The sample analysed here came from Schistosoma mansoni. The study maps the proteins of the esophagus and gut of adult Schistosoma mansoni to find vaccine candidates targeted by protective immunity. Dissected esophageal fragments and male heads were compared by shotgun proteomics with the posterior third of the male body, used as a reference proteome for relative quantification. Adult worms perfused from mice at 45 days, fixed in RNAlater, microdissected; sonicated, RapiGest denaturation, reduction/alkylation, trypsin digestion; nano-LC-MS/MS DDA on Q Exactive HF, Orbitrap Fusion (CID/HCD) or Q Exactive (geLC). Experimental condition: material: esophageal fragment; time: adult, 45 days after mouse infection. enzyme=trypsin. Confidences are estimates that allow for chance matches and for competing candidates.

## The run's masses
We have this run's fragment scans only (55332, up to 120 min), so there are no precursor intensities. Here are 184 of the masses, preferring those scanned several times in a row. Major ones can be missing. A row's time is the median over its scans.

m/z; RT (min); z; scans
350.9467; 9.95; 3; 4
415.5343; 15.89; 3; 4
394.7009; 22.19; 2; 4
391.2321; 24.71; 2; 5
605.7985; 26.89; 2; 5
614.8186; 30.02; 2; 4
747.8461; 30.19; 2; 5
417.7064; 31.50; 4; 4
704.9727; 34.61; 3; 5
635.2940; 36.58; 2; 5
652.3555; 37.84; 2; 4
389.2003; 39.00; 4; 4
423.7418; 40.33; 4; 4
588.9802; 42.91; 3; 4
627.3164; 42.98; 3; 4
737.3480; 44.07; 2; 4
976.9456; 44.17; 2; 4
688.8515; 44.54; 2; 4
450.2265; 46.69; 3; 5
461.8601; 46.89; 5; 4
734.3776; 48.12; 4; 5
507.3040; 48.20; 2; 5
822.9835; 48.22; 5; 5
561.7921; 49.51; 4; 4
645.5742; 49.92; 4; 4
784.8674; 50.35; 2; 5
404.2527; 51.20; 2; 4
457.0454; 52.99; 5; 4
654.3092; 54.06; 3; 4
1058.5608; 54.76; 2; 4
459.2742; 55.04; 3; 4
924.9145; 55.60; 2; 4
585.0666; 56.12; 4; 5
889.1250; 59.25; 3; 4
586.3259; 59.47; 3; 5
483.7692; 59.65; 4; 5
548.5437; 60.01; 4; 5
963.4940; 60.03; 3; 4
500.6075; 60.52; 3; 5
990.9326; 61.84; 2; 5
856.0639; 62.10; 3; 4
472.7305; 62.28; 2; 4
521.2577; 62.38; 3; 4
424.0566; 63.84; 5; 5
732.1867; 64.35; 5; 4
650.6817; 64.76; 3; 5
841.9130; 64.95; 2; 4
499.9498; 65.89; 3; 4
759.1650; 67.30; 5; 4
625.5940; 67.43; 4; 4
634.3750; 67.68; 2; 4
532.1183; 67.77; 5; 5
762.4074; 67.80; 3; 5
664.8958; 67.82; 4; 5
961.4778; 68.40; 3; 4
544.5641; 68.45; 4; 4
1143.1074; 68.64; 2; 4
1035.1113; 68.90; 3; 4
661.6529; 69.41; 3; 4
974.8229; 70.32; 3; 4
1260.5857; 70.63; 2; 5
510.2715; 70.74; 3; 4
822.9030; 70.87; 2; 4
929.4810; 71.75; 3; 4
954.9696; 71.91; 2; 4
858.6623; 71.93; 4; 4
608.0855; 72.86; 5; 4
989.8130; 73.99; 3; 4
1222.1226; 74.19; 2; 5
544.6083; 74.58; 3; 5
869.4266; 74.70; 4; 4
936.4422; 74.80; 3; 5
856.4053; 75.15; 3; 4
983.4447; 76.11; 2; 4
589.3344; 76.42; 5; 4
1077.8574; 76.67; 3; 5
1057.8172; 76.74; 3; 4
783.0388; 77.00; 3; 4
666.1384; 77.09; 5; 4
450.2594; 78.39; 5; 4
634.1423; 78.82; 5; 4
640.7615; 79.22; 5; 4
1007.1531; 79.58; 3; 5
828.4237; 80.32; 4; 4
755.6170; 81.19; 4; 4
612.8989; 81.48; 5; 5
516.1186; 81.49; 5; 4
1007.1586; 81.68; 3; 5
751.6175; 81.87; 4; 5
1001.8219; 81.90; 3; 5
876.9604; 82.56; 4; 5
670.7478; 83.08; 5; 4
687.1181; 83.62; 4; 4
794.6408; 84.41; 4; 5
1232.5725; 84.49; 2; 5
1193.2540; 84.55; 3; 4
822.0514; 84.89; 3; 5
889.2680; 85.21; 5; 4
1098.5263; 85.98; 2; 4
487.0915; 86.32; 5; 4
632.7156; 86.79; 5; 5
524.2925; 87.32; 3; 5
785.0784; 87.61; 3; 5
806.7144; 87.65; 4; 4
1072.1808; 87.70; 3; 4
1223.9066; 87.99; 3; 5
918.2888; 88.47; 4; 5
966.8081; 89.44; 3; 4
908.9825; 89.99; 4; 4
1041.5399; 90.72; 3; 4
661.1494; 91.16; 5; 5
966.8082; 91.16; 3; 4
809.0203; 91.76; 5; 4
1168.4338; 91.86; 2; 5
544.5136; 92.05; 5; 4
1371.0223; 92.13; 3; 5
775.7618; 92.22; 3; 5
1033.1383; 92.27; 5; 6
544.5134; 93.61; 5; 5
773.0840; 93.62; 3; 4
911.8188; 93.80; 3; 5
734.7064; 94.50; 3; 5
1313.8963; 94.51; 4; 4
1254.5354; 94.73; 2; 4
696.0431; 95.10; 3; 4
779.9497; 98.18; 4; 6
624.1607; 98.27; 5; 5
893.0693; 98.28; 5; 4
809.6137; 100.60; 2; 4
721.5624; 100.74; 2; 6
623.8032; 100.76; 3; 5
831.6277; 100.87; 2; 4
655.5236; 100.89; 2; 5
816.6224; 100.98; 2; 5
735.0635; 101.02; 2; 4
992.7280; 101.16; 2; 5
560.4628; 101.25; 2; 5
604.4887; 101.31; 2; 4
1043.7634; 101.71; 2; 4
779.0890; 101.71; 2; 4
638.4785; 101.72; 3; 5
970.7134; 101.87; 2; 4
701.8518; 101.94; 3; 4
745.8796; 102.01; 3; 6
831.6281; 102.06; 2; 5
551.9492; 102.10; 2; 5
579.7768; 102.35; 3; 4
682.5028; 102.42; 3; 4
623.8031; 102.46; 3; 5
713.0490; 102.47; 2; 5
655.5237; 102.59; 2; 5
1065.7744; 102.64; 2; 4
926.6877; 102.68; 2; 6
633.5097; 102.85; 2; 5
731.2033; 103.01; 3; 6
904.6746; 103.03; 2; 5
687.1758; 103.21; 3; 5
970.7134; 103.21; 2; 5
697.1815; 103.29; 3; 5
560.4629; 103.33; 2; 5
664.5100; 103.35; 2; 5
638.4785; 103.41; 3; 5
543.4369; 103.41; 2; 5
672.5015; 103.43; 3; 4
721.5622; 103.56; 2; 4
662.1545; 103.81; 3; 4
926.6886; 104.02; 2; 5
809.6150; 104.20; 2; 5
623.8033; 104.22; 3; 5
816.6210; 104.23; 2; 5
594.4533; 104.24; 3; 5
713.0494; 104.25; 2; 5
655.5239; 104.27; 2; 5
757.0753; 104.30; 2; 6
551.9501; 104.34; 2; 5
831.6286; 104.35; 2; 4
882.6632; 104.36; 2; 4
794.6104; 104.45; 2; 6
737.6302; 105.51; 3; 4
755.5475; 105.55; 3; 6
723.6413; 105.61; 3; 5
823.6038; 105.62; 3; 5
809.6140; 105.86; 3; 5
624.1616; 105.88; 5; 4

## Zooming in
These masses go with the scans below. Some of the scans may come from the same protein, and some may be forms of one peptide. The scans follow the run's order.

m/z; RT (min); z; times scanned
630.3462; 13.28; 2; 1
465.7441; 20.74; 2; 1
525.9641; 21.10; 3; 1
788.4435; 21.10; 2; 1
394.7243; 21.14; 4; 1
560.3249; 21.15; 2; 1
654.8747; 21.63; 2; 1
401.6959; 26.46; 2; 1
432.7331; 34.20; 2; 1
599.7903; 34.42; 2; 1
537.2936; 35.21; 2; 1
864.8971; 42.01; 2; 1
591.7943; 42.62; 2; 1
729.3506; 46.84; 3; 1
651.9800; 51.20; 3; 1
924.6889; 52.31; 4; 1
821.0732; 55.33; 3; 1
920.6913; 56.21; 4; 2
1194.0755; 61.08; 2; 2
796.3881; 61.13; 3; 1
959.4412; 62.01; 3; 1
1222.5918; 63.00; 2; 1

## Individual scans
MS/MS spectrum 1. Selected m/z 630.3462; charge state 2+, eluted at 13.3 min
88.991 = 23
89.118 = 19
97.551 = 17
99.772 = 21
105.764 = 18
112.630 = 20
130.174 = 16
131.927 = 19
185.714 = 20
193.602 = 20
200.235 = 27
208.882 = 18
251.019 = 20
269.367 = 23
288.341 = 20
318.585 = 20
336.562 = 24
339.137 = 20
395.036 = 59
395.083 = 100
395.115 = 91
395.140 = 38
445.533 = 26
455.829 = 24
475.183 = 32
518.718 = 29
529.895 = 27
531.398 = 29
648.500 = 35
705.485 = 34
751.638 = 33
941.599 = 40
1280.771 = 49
Plausible peptides: not identified

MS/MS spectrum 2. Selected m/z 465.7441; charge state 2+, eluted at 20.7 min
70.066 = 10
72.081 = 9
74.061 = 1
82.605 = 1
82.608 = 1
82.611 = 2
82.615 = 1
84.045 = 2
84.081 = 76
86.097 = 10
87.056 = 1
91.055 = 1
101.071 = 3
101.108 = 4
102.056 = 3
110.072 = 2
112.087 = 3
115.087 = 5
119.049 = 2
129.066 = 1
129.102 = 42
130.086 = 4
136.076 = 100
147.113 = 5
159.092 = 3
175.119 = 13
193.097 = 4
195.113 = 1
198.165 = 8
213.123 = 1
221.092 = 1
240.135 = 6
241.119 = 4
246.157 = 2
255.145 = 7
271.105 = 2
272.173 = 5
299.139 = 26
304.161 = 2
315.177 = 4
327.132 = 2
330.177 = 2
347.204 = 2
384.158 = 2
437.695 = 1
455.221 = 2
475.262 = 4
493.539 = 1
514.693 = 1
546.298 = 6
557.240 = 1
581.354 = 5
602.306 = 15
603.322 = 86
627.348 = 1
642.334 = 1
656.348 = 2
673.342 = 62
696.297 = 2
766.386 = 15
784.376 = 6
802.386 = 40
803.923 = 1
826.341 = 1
Plausible peptides:
1. KEAGSWPR (99%)
Ions assigned: imm P at 70.07 | imm E-H2O at 84.05 | imm K-NH3 at 84.08 | a1 at 101.11 | imm E at 102.06 | imm R-NH3 at 112.09 | imm W at 159.09 | y1 at 175.12 | b2-H2O at 240.14 | b2-NH3 at 241.12 | y2-NH3 at 255.15 | y2 at 272.17 | b5-H2O at 455.22 | y5 at 602.31 | y6 at 673.34 | y7-H2O at 784.38 | y7 at 802.39

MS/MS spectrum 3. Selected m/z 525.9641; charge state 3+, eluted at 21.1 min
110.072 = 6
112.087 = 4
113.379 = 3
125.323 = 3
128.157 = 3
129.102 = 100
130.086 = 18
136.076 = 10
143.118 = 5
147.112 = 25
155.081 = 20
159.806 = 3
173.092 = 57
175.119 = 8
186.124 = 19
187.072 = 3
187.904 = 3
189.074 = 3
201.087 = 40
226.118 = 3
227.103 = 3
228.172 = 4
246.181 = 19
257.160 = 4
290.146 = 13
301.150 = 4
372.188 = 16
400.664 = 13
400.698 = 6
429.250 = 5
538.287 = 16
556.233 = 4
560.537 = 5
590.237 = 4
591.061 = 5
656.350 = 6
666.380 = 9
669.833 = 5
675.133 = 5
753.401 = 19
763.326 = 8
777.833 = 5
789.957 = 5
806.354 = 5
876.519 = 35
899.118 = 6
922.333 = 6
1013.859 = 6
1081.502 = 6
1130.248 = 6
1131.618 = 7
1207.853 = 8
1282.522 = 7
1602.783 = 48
Plausible peptides:
1. AEAGKDKPIKYEVK (90%)
Ions assigned: y1-H2O at 129.10 | y1-NH3 at 130.09 | imm Y at 136.08 | y1 at 147.11 | a2 at 173.09 | b2 at 201.09 | y2-H2O at 228.17 | y2 at 246.18 | int(AGK) at 257.16 | int(GKD) at 301.15 | int(AGKD) at 372.19 | y4 at 538.29 | y5 at 666.38 | y7 at 876.52

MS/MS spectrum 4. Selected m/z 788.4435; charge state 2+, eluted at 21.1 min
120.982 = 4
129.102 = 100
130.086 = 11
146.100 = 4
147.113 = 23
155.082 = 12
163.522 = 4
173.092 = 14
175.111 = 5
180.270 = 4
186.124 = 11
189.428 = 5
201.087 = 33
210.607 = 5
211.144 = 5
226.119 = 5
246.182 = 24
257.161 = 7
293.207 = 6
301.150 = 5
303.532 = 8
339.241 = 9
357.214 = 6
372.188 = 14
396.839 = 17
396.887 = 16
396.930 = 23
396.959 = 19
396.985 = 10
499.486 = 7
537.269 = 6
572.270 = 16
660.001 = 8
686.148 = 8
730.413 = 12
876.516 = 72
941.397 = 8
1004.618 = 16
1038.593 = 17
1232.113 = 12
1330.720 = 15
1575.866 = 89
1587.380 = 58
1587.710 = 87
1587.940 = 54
The same neutral mass as scan 3, in a different charge state and at about the same time. The peaks in common include scan 3's b2, y1, y2 and y7.
Plausible peptides:
1. AEAGKDKPIKYEVK (90%)
Ions assigned: y1-H2O at 129.10 | y1-NH3 at 130.09 | y1 at 147.11 | a2 at 173.09 | b2 at 201.09 | y2 at 246.18 | int(AGK) at 257.16 | int(GKD) at 301.15 | int(KPI) at 339.24 | y3-H2O at 357.21 | int(AGKD) at 372.19 | b6 at 572.27 | int(PIKYEV) at 730.41 | y7 at 876.52 | y8 at 1004.62 | b10 at 1038.59

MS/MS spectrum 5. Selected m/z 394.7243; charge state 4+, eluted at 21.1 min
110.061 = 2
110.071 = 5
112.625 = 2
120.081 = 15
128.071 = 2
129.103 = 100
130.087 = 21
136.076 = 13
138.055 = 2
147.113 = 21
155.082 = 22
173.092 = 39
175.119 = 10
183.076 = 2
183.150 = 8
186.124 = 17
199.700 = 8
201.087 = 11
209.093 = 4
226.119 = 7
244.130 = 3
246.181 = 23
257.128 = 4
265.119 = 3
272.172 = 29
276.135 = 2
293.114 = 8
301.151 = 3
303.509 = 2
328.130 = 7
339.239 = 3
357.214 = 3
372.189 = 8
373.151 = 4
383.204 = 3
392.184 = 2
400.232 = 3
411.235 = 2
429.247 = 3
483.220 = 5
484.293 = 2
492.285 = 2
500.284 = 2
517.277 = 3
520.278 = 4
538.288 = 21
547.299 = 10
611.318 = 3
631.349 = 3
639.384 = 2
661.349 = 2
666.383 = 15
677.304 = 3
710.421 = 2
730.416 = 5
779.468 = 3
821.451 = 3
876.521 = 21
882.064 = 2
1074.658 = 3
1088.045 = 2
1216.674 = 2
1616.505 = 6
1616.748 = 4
The same neutral mass as scan 3, in a different charge state and at about the same time. Shared peaks include that scan's b2, y1, y2, y4, y5 and y7.
Plausible peptides:
1. AEAGKDKPIKYEVK (99%)
Ions assigned: y1-H2O at 129.10 | y1-NH3 at 130.09 | imm Y at 136.08 | y1 at 147.11 | a2 at 173.09 | b2-H2O at 183.08 | b2 at 201.09 | a3 at 244.13 | y2 at 246.18 | int(GKD) at 301.15 | int(KPI) at 339.24 | y3-H2O at 357.21 | int(AGKD) at 372.19 | int(YEV) at 392.18 | int(GKDK) at 429.25 | y4-H2O at 520.28 | y4 at 538.29 | int(PIKYE) at 631.35 | y5 at 666.38 | int(PIKYEV) at 730.42 | y6 at 779.47 | y7 at 876.52

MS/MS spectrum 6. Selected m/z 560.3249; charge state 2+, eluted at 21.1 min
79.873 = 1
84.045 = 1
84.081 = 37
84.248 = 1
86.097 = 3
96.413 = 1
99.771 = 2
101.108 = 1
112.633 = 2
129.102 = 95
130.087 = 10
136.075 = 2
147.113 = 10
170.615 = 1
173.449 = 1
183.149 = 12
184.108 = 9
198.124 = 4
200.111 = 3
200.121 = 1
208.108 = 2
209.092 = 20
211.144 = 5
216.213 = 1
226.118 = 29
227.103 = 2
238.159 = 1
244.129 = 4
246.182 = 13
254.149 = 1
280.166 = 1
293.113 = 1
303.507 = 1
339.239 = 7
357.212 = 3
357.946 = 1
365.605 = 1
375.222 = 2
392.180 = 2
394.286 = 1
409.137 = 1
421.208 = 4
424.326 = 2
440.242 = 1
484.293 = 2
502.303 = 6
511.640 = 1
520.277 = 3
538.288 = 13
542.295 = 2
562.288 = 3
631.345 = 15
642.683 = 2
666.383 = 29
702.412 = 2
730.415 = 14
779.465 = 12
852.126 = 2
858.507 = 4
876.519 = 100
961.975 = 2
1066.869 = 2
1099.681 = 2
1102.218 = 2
Relative to scan 5, the neutral mass is about 456.23 Da lighter. The peaks in common include scan 5's y1, y2, y4, y5, y6 and y7.
Plausible peptides:
1. DKPIKYEVK (99%)
Ions assigned: imm E-H2O at 84.05 | imm K-NH3 at 84.08 | imm L/I at 86.10 | imm K at 101.11 | y1-H2O at 129.10 | y1-NH3 at 130.09 | imm Y at 136.08 | y1 at 147.11 | int(PI-CO) at 183.15 | int(PI) at 211.14 | b2-H2O at 226.12 | b2-NH3 at 227.10 | b2 at 244.13 | y2 at 246.18 | int(YE) at 293.11 | int(KPI) at 339.24 | y3-H2O at 357.21 | y3 at 375.22 | int(YEV) at 392.18 | int(KYE) at 421.21 | int(PIKY) at 502.30 | y4-H2O at 520.28 | y4 at 538.29 | int(PIKYE) at 631.35 | y5 at 666.38 | int(PIKYEV) at 730.42 | y6 at 779.47 | y7-H2O at 858.51 | y7 at 876.52

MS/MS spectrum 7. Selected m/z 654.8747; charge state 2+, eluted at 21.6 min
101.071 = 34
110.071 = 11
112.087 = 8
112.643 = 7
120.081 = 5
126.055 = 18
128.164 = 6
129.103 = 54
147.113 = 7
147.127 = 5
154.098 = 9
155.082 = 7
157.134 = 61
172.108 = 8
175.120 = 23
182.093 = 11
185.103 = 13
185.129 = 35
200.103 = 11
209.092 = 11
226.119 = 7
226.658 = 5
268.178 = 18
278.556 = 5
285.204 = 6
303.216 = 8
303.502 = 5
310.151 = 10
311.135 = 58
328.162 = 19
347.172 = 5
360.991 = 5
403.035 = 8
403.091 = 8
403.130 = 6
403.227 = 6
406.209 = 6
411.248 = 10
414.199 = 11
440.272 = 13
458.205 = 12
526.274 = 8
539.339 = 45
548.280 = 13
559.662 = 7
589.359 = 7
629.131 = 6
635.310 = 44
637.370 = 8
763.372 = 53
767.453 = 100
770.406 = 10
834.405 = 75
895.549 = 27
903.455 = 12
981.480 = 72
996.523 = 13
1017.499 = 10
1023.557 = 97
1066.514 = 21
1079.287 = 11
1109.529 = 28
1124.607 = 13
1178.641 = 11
Plausible peptides:
1. ALNDKLDVHRK (99%)
Ions assigned: imm H at 110.07 | imm R-NH3 at 112.09 | y1-H2O at 129.10 | y1 at 147.11 | a2 at 157.13 | b2 at 185.13 | y2-H2O at 285.20 | y2 at 303.22 | b4 at 414.20 | y3 at 440.27 | y4 at 539.34 | b6-H2O at 637.37 | y6 at 767.45 | b7 at 770.41 | y7 at 895.55

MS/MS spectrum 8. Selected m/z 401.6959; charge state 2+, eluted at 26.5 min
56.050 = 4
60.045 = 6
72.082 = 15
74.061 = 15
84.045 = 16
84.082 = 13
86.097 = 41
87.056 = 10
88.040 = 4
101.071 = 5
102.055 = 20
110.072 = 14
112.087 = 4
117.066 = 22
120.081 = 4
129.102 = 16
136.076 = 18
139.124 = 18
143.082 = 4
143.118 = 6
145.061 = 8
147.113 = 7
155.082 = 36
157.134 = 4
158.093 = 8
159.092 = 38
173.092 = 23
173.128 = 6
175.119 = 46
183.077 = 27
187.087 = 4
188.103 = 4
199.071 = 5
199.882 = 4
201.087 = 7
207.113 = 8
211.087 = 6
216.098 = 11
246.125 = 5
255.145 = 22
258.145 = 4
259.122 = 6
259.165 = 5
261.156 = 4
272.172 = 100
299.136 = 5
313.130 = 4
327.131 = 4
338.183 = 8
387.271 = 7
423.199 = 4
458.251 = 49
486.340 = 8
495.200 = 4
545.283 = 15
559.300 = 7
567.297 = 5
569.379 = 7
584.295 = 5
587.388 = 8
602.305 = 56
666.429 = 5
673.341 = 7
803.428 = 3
Against scan 2, the neutral mass is about 128.10 Da lighter. The peaks in common include scan 2's y1, y2, y5 and y6.
Plausible peptides:
1. EAGSWPR (99%)
Ions assigned: imm S at 60.05 | imm E-H2O at 84.05 | a1 at 102.06 | imm R-NH3 at 112.09 | int(GS-CO) at 117.07 | int(GS) at 145.06 | y1-NH3 at 158.09 | imm W at 159.09 | a2 at 173.09 | y1 at 175.12 | b2-H2O at 183.08 | b2 at 201.09 | int(AGS) at 216.10 | y2-NH3 at 255.15 | y2 at 272.17 | b4-H2O at 327.13 | y3 at 458.25 | y4 at 545.28 | y5-H2O at 584.30 | y5 at 602.31 | y6 at 673.34

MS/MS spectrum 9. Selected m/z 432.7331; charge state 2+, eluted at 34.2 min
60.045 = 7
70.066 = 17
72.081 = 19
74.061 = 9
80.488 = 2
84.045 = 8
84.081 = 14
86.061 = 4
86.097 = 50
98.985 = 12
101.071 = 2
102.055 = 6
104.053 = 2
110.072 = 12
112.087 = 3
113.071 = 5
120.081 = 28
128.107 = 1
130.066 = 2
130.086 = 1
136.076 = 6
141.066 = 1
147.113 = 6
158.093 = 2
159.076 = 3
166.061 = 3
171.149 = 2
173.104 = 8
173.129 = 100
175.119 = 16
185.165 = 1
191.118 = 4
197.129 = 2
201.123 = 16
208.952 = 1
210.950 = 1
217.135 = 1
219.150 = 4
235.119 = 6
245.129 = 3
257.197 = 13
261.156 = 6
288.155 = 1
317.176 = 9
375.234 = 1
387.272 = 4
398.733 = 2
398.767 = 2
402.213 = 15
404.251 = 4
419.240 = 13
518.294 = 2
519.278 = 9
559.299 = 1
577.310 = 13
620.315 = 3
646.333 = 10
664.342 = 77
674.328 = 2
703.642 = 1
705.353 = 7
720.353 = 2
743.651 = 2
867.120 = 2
Plausible peptides:
1. SLSGTPFR (85%)
Ions assigned: a1 at 60.05 | imm P at 70.07 | imm T at 74.06 | imm L/I at 86.10 | imm R-NH3 at 112.09 | imm F at 120.08 | int(GT-H2O) at 141.07 | y1-NH3 at 158.09 | int(GT) at 159.08 | a2 at 173.13 | y1 at 175.12 | b2 at 201.12 | int(PF-CO) at 217.14 | int(PF) at 245.13 | b3 at 288.16 | y3-NH3 at 402.21 | y3 at 419.24 | y5-H2O at 559.30 | y5 at 577.31 | y6-H2O at 646.33 | y6 at 664.34

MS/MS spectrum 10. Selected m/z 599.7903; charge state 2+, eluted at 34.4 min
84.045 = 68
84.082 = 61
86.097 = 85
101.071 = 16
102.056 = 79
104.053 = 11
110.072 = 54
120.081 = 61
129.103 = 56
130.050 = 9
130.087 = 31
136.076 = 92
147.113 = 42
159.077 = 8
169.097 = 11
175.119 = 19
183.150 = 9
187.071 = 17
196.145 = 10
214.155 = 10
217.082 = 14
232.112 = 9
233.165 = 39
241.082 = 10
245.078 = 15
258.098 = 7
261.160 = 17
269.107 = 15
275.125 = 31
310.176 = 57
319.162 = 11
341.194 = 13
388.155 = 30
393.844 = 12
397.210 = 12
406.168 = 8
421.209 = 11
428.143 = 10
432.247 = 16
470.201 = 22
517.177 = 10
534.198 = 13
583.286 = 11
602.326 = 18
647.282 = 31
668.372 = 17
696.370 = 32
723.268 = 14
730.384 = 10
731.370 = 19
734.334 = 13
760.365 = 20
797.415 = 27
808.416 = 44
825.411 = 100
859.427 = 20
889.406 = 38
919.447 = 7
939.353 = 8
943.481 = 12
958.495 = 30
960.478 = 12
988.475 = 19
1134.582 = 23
Plausible peptides:
1. RM(ox)DDLLEYK (99%)
Ions assigned: imm E-H2O at 84.05 | imm K-NH3 at 84.08 | imm L/I at 86.10 | imm E at 102.06 | imm M at 104.05 | y1-H2O at 129.10 | y1-NH3 at 130.09 | imm Y at 136.08 | y1 at 147.11 | y2 at 310.18 | y3-H2O at 421.21 | b4-CH4SO at 470.20 | b4 at 534.20 | b5-CH4SO at 583.29 | b5 at 647.28 | b6-CH4SO at 696.37 | b6 at 760.37 | b7-CH4SO at 825.41 | b7 at 889.41 | b8-CH4SO at 988.48

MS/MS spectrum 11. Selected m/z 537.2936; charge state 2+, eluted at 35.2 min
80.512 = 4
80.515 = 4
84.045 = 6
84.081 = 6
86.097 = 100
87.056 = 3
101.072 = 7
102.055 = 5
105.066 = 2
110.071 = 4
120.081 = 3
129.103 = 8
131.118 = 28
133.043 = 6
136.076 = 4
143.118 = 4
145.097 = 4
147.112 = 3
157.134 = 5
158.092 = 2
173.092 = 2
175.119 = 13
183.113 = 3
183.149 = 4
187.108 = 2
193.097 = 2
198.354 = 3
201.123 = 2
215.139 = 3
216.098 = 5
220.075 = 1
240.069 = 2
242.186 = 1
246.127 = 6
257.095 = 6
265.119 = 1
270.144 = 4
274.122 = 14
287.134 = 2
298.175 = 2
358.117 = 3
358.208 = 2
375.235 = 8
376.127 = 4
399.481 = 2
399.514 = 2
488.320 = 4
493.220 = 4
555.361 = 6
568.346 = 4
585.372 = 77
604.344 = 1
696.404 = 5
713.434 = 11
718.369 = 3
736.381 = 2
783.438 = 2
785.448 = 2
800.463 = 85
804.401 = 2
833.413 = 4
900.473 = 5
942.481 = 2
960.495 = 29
Plausible peptides:
1. IC(cam)SQPISIR (99%)
Ions assigned: imm Q-NH3 at 84.05 | imm L/I at 86.10 | imm Q at 101.07 | imm C(cam) at 133.04 | y1-NH3 at 158.09 | y1 at 175.12 | int(IS-H2O) at 183.11 | int(IS) at 201.12 | int(SQ) at 216.10 | a2 at 246.13 | b2 at 274.12 | int(PIS) at 298.18 | int(C(cam)SQ-H2O) at 358.12 | y3-NH3 at 358.21 | y3 at 375.24 | int(C(cam)SQ) at 376.13 | y4 at 488.32 | y5-NH3 at 568.35 | y5 at 585.37 | y6-NH3 at 696.40 | y6 at 713.43 | y7-NH3 at 783.44 | y7 at 800.46 | y8-H2O at 942.48 | y8 at 960.50

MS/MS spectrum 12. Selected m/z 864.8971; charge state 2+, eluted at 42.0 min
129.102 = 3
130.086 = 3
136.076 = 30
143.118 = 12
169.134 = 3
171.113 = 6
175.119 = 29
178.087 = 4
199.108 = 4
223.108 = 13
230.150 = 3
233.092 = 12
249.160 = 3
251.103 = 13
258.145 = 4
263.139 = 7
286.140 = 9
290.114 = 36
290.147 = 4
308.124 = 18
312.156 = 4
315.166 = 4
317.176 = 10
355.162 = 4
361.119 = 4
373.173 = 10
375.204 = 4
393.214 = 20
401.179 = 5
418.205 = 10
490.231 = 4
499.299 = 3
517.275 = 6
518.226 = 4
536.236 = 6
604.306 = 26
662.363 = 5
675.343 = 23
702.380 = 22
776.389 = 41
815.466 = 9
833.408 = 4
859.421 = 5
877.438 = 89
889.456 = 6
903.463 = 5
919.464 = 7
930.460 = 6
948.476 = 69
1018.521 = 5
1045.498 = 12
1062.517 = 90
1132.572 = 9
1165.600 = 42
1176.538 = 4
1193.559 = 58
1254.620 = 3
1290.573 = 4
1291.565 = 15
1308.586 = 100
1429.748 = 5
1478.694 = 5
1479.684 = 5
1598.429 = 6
Plausible peptides:
1. YSGIDMNATTASVQDR (99%)
Ions assigned: imm Y at 136.08 | int(GI-CO) at 143.12 | int(GI) at 171.11 | y1 at 175.12 | a2 at 223.11 | b2-H2O at 233.09 | b2 at 251.10 | int(SGI) at 258.15 | int(GID) at 286.14 | b3-H2O at 290.11 | y2 at 290.15 | b3 at 308.12 | int(SVQ) at 315.17 | int(DMN) at 361.12 | int(SGID) at 373.17 | y3-NH3 at 401.18 | y3 at 418.21 | y4 at 517.28 | b5-H2O at 518.23 | b5 at 536.24 | y5 at 604.31 | y6 at 675.34 | y7 at 776.39 | y8-H2O at 859.42 | y8 at 877.44 | y9-H2O at 930.46 | y9 at 948.48 | y10-NH3 at 1045.50 | y10 at 1062.52 | y11-NH3 at 1176.54 | y11 at 1193.56 | y12-H2O at 1290.57 | y12-NH3 at 1291.57 | y12 at 1308.59 | y14 at 1478.69 | y14 iso1 at 1479.68

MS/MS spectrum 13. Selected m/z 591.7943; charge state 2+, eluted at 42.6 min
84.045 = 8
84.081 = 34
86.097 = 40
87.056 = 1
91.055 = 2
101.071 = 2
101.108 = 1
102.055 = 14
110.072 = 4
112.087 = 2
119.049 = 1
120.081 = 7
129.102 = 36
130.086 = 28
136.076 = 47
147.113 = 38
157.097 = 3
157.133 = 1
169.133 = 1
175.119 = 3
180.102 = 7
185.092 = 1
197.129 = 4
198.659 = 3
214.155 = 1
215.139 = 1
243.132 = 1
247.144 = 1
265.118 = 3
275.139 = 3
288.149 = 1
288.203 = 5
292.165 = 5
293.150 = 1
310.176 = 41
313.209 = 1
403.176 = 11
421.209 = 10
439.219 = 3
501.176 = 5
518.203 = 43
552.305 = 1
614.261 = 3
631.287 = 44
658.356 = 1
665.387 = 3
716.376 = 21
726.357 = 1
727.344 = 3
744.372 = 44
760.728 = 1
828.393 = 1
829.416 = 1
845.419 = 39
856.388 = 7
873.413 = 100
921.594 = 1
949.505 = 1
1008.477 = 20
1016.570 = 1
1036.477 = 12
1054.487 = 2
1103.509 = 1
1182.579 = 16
Against scan 10, this peptide measures about 15.99 Da lighter. Shared peaks include scan 10's y1 and y2. Shifted by that mass: that scan's b4 to 518.20, b5 to 631.29, b6 to 744.37, b7 to 873.41.
Plausible peptides:
1. RMDDLLEYK (99%)
Ions assigned: imm E-H2O at 84.05 | imm K-NH3 at 84.08 | imm L/I at 86.10 | imm K at 101.11 | imm E at 102.06 | imm R-NH3 at 112.09 | y1-H2O at 129.10 | y1-NH3 at 130.09 | imm Y at 136.08 | y1 at 147.11 | int(LE-CO) at 215.14 | int(LE) at 243.13 | b2 at 288.15 | y2-H2O at 292.17 | y2-NH3 at 293.15 | y2 at 310.18 | b3 at 403.18 | y3-H2O at 421.21 | y3 at 439.22 | b4-NH3 at 501.18 | b4 at 518.20 | y4 at 552.31 | b5-NH3 at 614.26 | b5 at 631.29 | y5 at 665.39 | a6 at 716.38 | b6-H2O at 726.36 | b6-NH3 at 727.34 | b6 at 744.37 | a7 at 845.42 | b7-NH3 at 856.39 | b7 at 873.41 | y8-H2O at 1008.48 | b8 at 1036.48 | prec at 1182.58

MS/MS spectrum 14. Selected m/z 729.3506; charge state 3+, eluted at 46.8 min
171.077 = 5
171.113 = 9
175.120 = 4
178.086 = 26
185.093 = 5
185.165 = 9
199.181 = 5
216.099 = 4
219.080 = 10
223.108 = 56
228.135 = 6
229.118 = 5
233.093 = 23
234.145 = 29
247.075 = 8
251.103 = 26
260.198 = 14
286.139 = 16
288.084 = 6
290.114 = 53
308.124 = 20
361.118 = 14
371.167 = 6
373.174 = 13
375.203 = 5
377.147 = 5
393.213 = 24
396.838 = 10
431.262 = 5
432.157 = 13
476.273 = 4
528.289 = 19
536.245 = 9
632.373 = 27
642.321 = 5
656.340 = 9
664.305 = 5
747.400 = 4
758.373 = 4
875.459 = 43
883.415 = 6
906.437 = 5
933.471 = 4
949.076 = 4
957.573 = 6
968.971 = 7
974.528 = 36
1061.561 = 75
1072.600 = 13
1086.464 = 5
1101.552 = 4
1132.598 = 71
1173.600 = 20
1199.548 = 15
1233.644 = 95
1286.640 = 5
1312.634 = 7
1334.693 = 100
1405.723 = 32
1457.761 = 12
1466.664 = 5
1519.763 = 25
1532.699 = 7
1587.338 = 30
Relative to scan 12, this peptide measures about 457.25 Da heavier. The peaks in common include scan 12's b2 and b3. Shifted by that mass: that scan's y1 to 632.37 (y5 here), y2 to 747.40 (y6 here), y3 to 875.46 (y7 here), y4 to 974.53 (y8 here), y5 to 1061.56 (y9 here).
Plausible peptides:
1. YSGIDMNATTASVQDRIESK (99%)
Ions assigned: int(GI) at 171.11 | int(DM-CO) at 219.08 | a2 at 223.11 | int(VQ) at 228.14 | int(ID) at 229.12 | b2-H2O at 233.09 | y2 at 234.15 | int(DM) at 247.08 | b2 at 251.10 | int(GID) at 286.14 | b3-H2O at 290.11 | b3 at 308.12 | int(DMN) at 361.12 | int(SGID) at 373.17 | int(DMNA) at 432.16 | y4 at 476.27 | y5 at 632.37 | y6 at 747.40 | y7 at 875.46 | y8 at 974.53 | y9 at 1061.56 | y10 at 1132.60 | y11 at 1233.64 | y12 at 1334.69 | y13 at 1405.72 | y14 at 1519.76

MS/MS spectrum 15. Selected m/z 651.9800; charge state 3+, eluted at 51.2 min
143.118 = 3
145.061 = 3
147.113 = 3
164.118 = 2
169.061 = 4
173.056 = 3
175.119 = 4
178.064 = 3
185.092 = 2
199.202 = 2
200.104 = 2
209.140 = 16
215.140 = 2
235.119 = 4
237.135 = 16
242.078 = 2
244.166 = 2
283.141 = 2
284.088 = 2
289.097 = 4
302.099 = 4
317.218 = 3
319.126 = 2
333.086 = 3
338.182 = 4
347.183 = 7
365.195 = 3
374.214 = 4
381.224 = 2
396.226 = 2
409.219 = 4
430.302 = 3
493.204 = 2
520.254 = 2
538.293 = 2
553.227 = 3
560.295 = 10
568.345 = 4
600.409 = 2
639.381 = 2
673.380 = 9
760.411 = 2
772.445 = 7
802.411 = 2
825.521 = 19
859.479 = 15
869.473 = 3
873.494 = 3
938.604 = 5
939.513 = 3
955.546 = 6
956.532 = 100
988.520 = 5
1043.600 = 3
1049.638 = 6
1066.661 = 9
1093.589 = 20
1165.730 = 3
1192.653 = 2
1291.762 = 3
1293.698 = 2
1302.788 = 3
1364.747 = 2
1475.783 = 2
Plausible peptides:
1. (ac)-SGDC(cam)QATVHPSVLWAQR (99%)
Ions assigned: int(GD-CO) at 145.06 | b2-H2O at 169.06 | int(GD) at 173.06 | y1 at 175.12 | int(PS) at 185.09 | int(QA) at 200.10 | int(VH-CO) at 209.14 | int(HP) at 235.12 | int(VH) at 237.14 | b3-H2O at 284.09 | int(C(cam)Q) at 289.10 | b3 at 302.10 | int(GDC(cam)) at 333.09 | int(TVH) at 338.18 | y3 at 374.21 | int(ATVH) at 409.22 | y9-H2O^2 at 538.29 | y4 at 560.30 | y5 at 673.38 | y6 at 772.45 | y7 at 859.48 | y8-NH3 at 939.51 | y8 at 956.53 | y9 at 1093.59 | y10 at 1192.65 | y11 at 1293.70 | y12 at 1364.75 | y13-NH3 at 1475.78
Probable co-eluting peptide: VAPEEHPVLLTEAPLNPK (3+, m/z 652.03): y1 at 147.11 | y2 at 244.17 | y5 at 568.35 | y6 at 639.38 | y8 at 869.47 | y12 at 1291.76

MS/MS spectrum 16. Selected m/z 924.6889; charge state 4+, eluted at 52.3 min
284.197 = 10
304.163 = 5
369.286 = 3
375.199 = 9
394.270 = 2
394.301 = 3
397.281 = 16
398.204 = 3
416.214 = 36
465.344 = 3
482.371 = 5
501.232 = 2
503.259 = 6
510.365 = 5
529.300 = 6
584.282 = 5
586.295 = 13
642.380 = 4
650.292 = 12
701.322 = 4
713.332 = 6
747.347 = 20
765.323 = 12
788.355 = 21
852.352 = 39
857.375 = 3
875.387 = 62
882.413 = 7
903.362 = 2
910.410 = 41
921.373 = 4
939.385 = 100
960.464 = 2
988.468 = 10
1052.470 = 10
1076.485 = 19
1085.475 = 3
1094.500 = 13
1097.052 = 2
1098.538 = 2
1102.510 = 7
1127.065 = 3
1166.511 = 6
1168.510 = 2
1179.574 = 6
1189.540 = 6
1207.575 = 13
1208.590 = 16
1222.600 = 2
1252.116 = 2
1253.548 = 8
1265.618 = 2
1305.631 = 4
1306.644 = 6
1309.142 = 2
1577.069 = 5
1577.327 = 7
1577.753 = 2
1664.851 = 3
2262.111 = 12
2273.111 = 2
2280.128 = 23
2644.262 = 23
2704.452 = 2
Plausible peptides:
1. RYTYYYPSIVTTRPLSSSGSYSNLSSDM(ox)QAER (99%)
Ions assigned: y2 at 304.16 | y3 at 375.20 | y4 at 503.26 | b4 at 584.28 | y5-CH4SO at 586.30 | y5 at 650.29 | y6-CH4SO at 701.32 | b5 at 747.35 | y6 at 765.32 | y7-CH4SO at 788.36 | y7 at 852.35 | y8-CH4SO at 875.39 | a6 at 882.41 | b6 at 910.41 | y8-H2O at 921.37 | y8 at 939.39 | y9-CH4SO at 988.47 | y9 at 1052.47 | b8-H2O at 1076.49 | b8 at 1094.50 | b19^2 at 1097.05 | y10-CH4SO at 1102.51 | y10 at 1166.51 | y11-CH4SO at 1189.54 | b9 at 1207.58 | y11 at 1253.55 | b22^2 at 1265.62 | b10 at 1306.64 | b13 at 1664.85 | b20-H2O at 2262.11 | b20 at 2280.13 | b23 at 2644.26

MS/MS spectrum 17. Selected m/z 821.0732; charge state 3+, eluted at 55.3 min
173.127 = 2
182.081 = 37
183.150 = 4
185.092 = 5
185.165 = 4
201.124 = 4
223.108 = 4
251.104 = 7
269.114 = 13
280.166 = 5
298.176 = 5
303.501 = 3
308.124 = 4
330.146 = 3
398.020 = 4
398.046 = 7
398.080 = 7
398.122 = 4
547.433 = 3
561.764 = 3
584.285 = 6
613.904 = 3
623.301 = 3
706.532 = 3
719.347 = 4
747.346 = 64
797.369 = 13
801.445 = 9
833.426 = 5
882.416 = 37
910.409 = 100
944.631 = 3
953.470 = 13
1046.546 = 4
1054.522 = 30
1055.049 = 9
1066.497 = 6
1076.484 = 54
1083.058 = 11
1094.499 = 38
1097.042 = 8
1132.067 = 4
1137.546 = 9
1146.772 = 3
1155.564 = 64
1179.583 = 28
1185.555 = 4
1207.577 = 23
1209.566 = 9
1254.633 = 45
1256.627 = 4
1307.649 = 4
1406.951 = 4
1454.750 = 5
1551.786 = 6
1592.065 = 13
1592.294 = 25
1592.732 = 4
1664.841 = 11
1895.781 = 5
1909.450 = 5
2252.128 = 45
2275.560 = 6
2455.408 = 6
Compared with scan 16, this peptide measures about 1234.53 Da lighter. Shared peaks include scan 16's b4, b5, b6, b8, b9 and b13.
Plausible peptides:
1. RYTYYYPSIVTTRPLSSSGSY (99%)
Ions assigned: int(SI-CO) at 173.13 | y1 at 182.08 | int(PS) at 185.09 | int(SI) at 201.12 | y2-H2O at 251.10 | y2 at 269.11 | int(PSI-H2O) at 280.17 | int(PSI) at 298.18 | y3-H2O at 308.12 | b4 at 584.29 | a5 at 719.35 | b5 at 747.35 | y8 at 797.37 | a6 at 882.42 | b6 at 910.41 | y9 at 953.47 | y10 at 1054.52 | a8 at 1066.50 | b8-H2O at 1076.48 | b8 at 1094.50 | y11-H2O at 1137.55 | y11 at 1155.56 | a9 at 1179.58 | b9 at 1207.58 | y12 at 1254.63 | y14 at 1454.75 | b13 at 1664.84

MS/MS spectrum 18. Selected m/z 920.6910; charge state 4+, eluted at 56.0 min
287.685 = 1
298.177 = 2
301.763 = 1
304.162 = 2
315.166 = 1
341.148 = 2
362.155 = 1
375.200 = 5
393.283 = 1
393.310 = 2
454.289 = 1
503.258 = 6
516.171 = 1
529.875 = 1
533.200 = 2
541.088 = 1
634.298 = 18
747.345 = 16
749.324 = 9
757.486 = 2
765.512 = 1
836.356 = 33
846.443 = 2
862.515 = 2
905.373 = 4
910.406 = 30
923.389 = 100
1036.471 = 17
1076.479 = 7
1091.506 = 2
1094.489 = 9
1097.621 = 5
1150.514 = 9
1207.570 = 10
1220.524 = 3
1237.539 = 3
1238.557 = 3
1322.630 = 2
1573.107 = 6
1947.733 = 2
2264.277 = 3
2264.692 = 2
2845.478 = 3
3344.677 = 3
Compared with scan 16, this peptide measures about 15.99 Da lighter. The peaks in common include scan 16's b5, b6, b8, b9, y2, y3 and y4. Shifted by that mass: scan 16's y5 to 634.30, y6 to 749.32, y7 to 836.36, y8 to 923.39, y9 to 1036.47.
Plausible peptides:
1. RYTYYYPSIVTTRPLSSSGSYSNLSSDMQAER (90%)
Ions assigned: int(PSI) at 298.18 | y2 at 304.16 | int(SNL) at 315.17 | y3 at 375.20 | y4 at 503.26 | y5 at 634.30 | b5 at 747.35 | y6 at 749.32 | y7 at 836.36 | y8-H2O at 905.37 | b6 at 910.41 | y8 at 923.39 | y9 at 1036.47 | b8-H2O at 1076.48 | b8 at 1094.49 | y10 at 1150.51 | b9 at 1207.57 | y11-NH3 at 1220.52 | y11 at 1237.54 | b23^2 at 1322.63

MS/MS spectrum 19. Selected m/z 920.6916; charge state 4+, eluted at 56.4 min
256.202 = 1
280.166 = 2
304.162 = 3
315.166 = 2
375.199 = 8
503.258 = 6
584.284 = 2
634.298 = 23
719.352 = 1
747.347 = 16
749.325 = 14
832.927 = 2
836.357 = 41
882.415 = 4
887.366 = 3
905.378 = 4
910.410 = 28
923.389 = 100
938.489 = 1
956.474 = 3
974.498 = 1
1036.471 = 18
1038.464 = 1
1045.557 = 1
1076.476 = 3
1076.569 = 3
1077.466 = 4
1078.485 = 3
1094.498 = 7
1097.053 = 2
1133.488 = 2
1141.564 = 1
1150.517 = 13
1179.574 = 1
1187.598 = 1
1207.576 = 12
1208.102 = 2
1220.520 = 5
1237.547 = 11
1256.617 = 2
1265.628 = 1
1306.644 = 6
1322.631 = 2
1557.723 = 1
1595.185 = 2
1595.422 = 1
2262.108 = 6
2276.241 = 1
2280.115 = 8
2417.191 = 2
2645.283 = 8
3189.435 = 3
The same precursor as scan 18 and at about the same time. Shared peaks include that scan's y4, y5, y6, y7, y8, y9, y10 and y11.
Plausible peptides:
1. RYTYYYPSIVTTRPLSSSGSYSNLSSDMQAER (99%)
Ions assigned: y2 at 304.16 | int(SNL) at 315.17 | y3 at 375.20 | y4 at 503.26 | b4 at 584.28 | y5 at 634.30 | a5 at 719.35 | b5 at 747.35 | y6 at 749.33 | b13^2 at 832.93 | y7 at 836.36 | a6 at 882.42 | y8-H2O at 905.38 | b6 at 910.41 | y8 at 923.39 | y9 at 1036.47 | b8-H2O at 1076.48 | b8-NH3 at 1077.47 | b8 at 1094.50 | b19^2 at 1097.05 | y10-NH3 at 1133.49 | y10 at 1150.52 | b9 at 1207.58 | y11-NH3 at 1220.52 | y11 at 1237.55 | b22-H2O^2 at 1256.62 | b22^2 at 1265.63 | b10 at 1306.64 | b23^2 at 1322.63 | b20-H2O at 2262.11 | b20 at 2280.12

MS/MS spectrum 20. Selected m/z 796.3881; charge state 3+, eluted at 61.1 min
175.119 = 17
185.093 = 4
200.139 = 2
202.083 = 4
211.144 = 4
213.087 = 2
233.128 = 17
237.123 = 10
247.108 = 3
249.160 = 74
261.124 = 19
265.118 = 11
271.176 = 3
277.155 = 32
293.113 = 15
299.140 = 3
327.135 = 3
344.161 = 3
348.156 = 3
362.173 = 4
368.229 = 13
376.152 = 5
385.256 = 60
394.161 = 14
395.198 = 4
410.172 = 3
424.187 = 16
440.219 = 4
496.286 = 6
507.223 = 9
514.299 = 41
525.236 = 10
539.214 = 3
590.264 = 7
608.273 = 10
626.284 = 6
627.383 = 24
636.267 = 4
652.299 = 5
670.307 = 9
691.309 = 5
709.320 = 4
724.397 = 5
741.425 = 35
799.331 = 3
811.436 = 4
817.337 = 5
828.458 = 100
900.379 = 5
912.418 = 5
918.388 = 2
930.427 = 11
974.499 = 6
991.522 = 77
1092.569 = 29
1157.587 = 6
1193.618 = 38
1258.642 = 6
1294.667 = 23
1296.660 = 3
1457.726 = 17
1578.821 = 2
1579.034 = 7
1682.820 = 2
Plausible peptides:
1. YIYETPYYTTTYSNIEPIR (99%)
Ions assigned: y1 at 175.12 | int(SN) at 202.08 | int(PI) at 211.14 | int(PY-CO) at 233.13 | int(YT-CO) at 237.12 | int(YT-H2O) at 247.11 | a2 at 249.16 | int(PY) at 261.12 | int(YT) at 265.12 | y2-NH3 at 271.18 | b2 at 277.16 | int(YE) at 293.11 | int(YY-CO) at 299.14 | int(YY) at 327.14 | int(TPY-H2O) at 344.16 | int(TPY) at 362.17 | y3-NH3 at 368.23 | int(YET-H2O) at 376.15 | y3 at 385.26 | int(YET) at 394.16 | int(PYY) at 424.19 | b3 at 440.22 | y4-H2O at 496.29 | y4 at 514.30 | int(TPYY) at 525.24 | int(PYYTT) at 626.28 | y5 at 627.38 | b5-H2O at 652.30 | b5 at 670.31 | y6-NH3 at 724.40 | y6 at 741.43 | y7-NH3 at 811.44 | y7 at 828.46 | b7-H2O at 912.42 | b7 at 930.43 | y8-NH3 at 974.50 | y8 at 991.52 | y9 at 1092.57 | y10 at 1193.62 | y11 at 1294.67 | y12 at 1457.73

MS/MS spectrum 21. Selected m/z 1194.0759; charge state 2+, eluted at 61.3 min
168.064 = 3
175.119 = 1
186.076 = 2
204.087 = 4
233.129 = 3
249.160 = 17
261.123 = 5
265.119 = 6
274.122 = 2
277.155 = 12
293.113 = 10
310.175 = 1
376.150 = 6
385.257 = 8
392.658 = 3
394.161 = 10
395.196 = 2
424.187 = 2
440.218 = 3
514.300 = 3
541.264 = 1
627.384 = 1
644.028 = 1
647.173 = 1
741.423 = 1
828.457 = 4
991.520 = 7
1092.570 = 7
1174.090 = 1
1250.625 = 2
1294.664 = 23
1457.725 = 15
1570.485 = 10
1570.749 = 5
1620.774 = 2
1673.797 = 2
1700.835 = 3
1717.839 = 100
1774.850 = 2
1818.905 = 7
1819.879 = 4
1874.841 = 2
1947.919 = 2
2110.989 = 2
The same neutral mass as scan 20, at another charge and at about the same time. Recurring here: scan 20's y4, y5, y6, y7, y8, y9, y11 and y12.
Plausible peptides:
1. YIYETPYYTTTYSNIEPIR (99%)
Ions assigned: y1 at 175.12 | int(PY-CO) at 233.13 | a2 at 249.16 | int(PY) at 261.12 | int(YT) at 265.12 | b2 at 277.16 | int(YE) at 293.11 | int(YET-H2O) at 376.15 | y3 at 385.26 | int(YET) at 394.16 | int(PYY) at 424.19 | b3 at 440.22 | y4 at 514.30 | y5 at 627.38 | y6 at 741.42 | y7 at 828.46 | y8 at 991.52 | y9 at 1092.57 | y11 at 1294.66 | y12 at 1457.73 | y13 at 1620.77 | y14-NH3 at 1700.84 | y14 at 1717.84 | y15 at 1818.91 | y16 at 1947.92 | y17 at 2110.99

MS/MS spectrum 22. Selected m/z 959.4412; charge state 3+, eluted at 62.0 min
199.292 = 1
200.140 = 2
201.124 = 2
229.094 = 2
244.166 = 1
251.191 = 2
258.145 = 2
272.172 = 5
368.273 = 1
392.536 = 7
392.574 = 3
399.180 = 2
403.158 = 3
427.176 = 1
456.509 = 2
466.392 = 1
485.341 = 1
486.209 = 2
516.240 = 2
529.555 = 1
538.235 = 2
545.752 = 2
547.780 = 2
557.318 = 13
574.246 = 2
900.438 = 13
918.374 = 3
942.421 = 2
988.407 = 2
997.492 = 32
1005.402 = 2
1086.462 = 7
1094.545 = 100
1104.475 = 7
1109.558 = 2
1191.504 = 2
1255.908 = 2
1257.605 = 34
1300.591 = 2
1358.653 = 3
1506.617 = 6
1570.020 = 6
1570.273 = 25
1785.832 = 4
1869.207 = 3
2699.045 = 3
Plausible peptides:
1. AMSHFETNSVSSNNIYPPPMDWVPR (99%)
Ions assigned: int(NN) at 229.09 | y2 at 272.17 | a4 at 399.18 | int(SSNN) at 403.16 | b4 at 427.18 | int(PPPMD) at 538.24 | y9^2 at 547.78 | y4 at 557.32 | b5 at 574.25 | y7 at 900.44 | b8 at 918.37 | y8 at 997.49 | b9 at 1005.40 | b10-H2O at 1086.46 | y9 at 1094.55 | b10 at 1104.48 | b11 at 1191.50 | y10 at 1257.61 | b14 at 1506.62

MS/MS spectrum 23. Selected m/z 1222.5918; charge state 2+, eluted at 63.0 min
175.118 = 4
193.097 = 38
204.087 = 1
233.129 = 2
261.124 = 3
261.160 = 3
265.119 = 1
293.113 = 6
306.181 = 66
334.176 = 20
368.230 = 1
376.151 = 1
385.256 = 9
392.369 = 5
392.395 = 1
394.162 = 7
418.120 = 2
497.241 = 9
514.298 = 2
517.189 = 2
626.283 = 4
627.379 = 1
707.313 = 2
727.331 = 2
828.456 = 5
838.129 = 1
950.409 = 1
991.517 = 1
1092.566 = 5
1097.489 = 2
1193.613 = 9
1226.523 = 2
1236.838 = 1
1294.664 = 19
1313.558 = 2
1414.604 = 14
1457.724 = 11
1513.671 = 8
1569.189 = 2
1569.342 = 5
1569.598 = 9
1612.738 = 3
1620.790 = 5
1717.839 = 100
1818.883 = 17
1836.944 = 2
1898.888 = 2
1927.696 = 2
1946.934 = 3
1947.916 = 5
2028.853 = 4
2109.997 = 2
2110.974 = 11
Compared with scan 20, the neutral mass is about 57.03 Da heavier. Shared peaks include scan 20's y4, y5, y7, y8, y9, y10, y11 and y12. Moved by the same mass: scan 20's b2 to 334.18, b3 to 497.24, b5 to 727.33.
Plausible peptides:
1. (cam)-YIYETPYYTTTYSNIEPIR (70%)
Ions assigned: y1 at 175.12 | a1 at 193.10 | int(PY-CO) at 233.13 | int(PY) at 261.12 | int(YT) at 265.12 | int(YE) at 293.11 | a2 at 306.18 | b2 at 334.18 | y3-NH3 at 368.23 | int(YET-H2O) at 376.15 | y3 at 385.26 | int(YET) at 394.16 | b3 at 497.24 | y4 at 514.30 | b4 at 626.28 | y5 at 627.38 | b5 at 727.33 | y7 at 828.46 | y8 at 991.52 | y9 at 1092.57 | y10 at 1193.61 | y11 at 1294.66 | y12 at 1457.72 | y13 at 1620.79 | y14 at 1717.84 | y15 at 1818.88 | y16 at 1947.92 | y17 at 2110.97

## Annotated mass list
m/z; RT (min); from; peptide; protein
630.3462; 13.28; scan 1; not assigned; -
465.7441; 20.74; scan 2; KEAGSWPR; Hsp90 co-chaperone (Tebp), putative (A0A3Q0KHL3)
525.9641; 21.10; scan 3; AEAGKDKPIKYEVK; Hsp90 co-chaperone (Tebp), putative (A0A3Q0KHL3)
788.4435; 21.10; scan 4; AEAGKDKPIKYEVK; Hsp90 co-chaperone (Tebp), putative (A0A3Q0KHL3)
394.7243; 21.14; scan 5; AEAGKDKPIKYEVK; Hsp90 co-chaperone (Tebp), putative (A0A3Q0KHL3)
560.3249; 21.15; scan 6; DKPIKYEVK; Hsp90 co-chaperone (Tebp), putative (A0A3Q0KHL3)
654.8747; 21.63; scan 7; ALNDKLDVHRK; Uncharacterized protein (A0A3Q0KRF9)
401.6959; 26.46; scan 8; EAGSWPR; Hsp90 co-chaperone (Tebp), putative (A0A3Q0KHL3)
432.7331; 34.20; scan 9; SLSGTPFR; Uncharacterized protein (A0A3Q0KRF9)
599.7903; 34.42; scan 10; RM(ox)DDLLEYK; Uncharacterized protein (A0A3Q0KRF9)
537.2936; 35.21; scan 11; IC(cam)SQPISIR; AP-1 complex subunit gamma (A0A3Q0KJ72)
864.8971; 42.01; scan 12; YSGIDMNATTASVQDR; Uncharacterized protein (A0A3Q0KRF9)
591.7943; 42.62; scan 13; RMDDLLEYK; Uncharacterized protein (A0A3Q0KRF9)
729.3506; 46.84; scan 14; YSGIDMNATTASVQDRIESK; Uncharacterized protein (A0A3Q0KRF9)
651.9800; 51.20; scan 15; (ac)-SGDC(cam)QATVHPSVLWAQR; Hsp90 co-chaperone (Tebp), putative (A0A3Q0KHL3)
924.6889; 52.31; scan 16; RYTYYYPSIVTTRPLSSSGSYSNLSSDM(ox)QAER; Uncharacterized protein (A0A3Q0KRF9)
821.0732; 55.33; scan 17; RYTYYYPSIVTTRPLSSSGSY; Uncharacterized protein (A0A3Q0KRF9)
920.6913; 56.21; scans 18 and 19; RYTYYYPSIVTTRPLSSSGSYSNLSSDMQAER; Uncharacterized protein (A0A3Q0KRF9)
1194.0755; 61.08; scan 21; YIYETPYYTTTYSNIEPIR; Uncharacterized protein (A0A3Q0KRF9)
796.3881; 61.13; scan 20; YIYETPYYTTTYSNIEPIR; Uncharacterized protein (A0A3Q0KRF9)
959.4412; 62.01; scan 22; AMSHFETNSVSSNNIYPPPMDWVPR; Uncharacterized protein (A0A3Q0KRF9)
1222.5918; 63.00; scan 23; (cam)-YIYETPYYTTTYSNIEPIR (uncertain); Uncharacterized protein (A0A3Q0KRF9), if the peptide is right

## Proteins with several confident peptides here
- Scans 2, 3, 4, 5, 6, 8 and 15: 5 peptides of Hsp90 co-chaperone (Tebp), putative (A0A3Q0KHL3). These scans cover residues 2-18, 47-60 and 88-95 of its 193 residues.
- Scans 7, 9, 10, 12, 13, 14, 16, 17, 18, 19, 20, 21 and 22: 9 peptides of Uncharacterized protein (A0A3Q0KRF9). These scans cover residues 33-57, 60-67, 272-290, 300-331, 337-345, 361-371 and 376-395 of its 408 residues. Scan 23 may belong here too.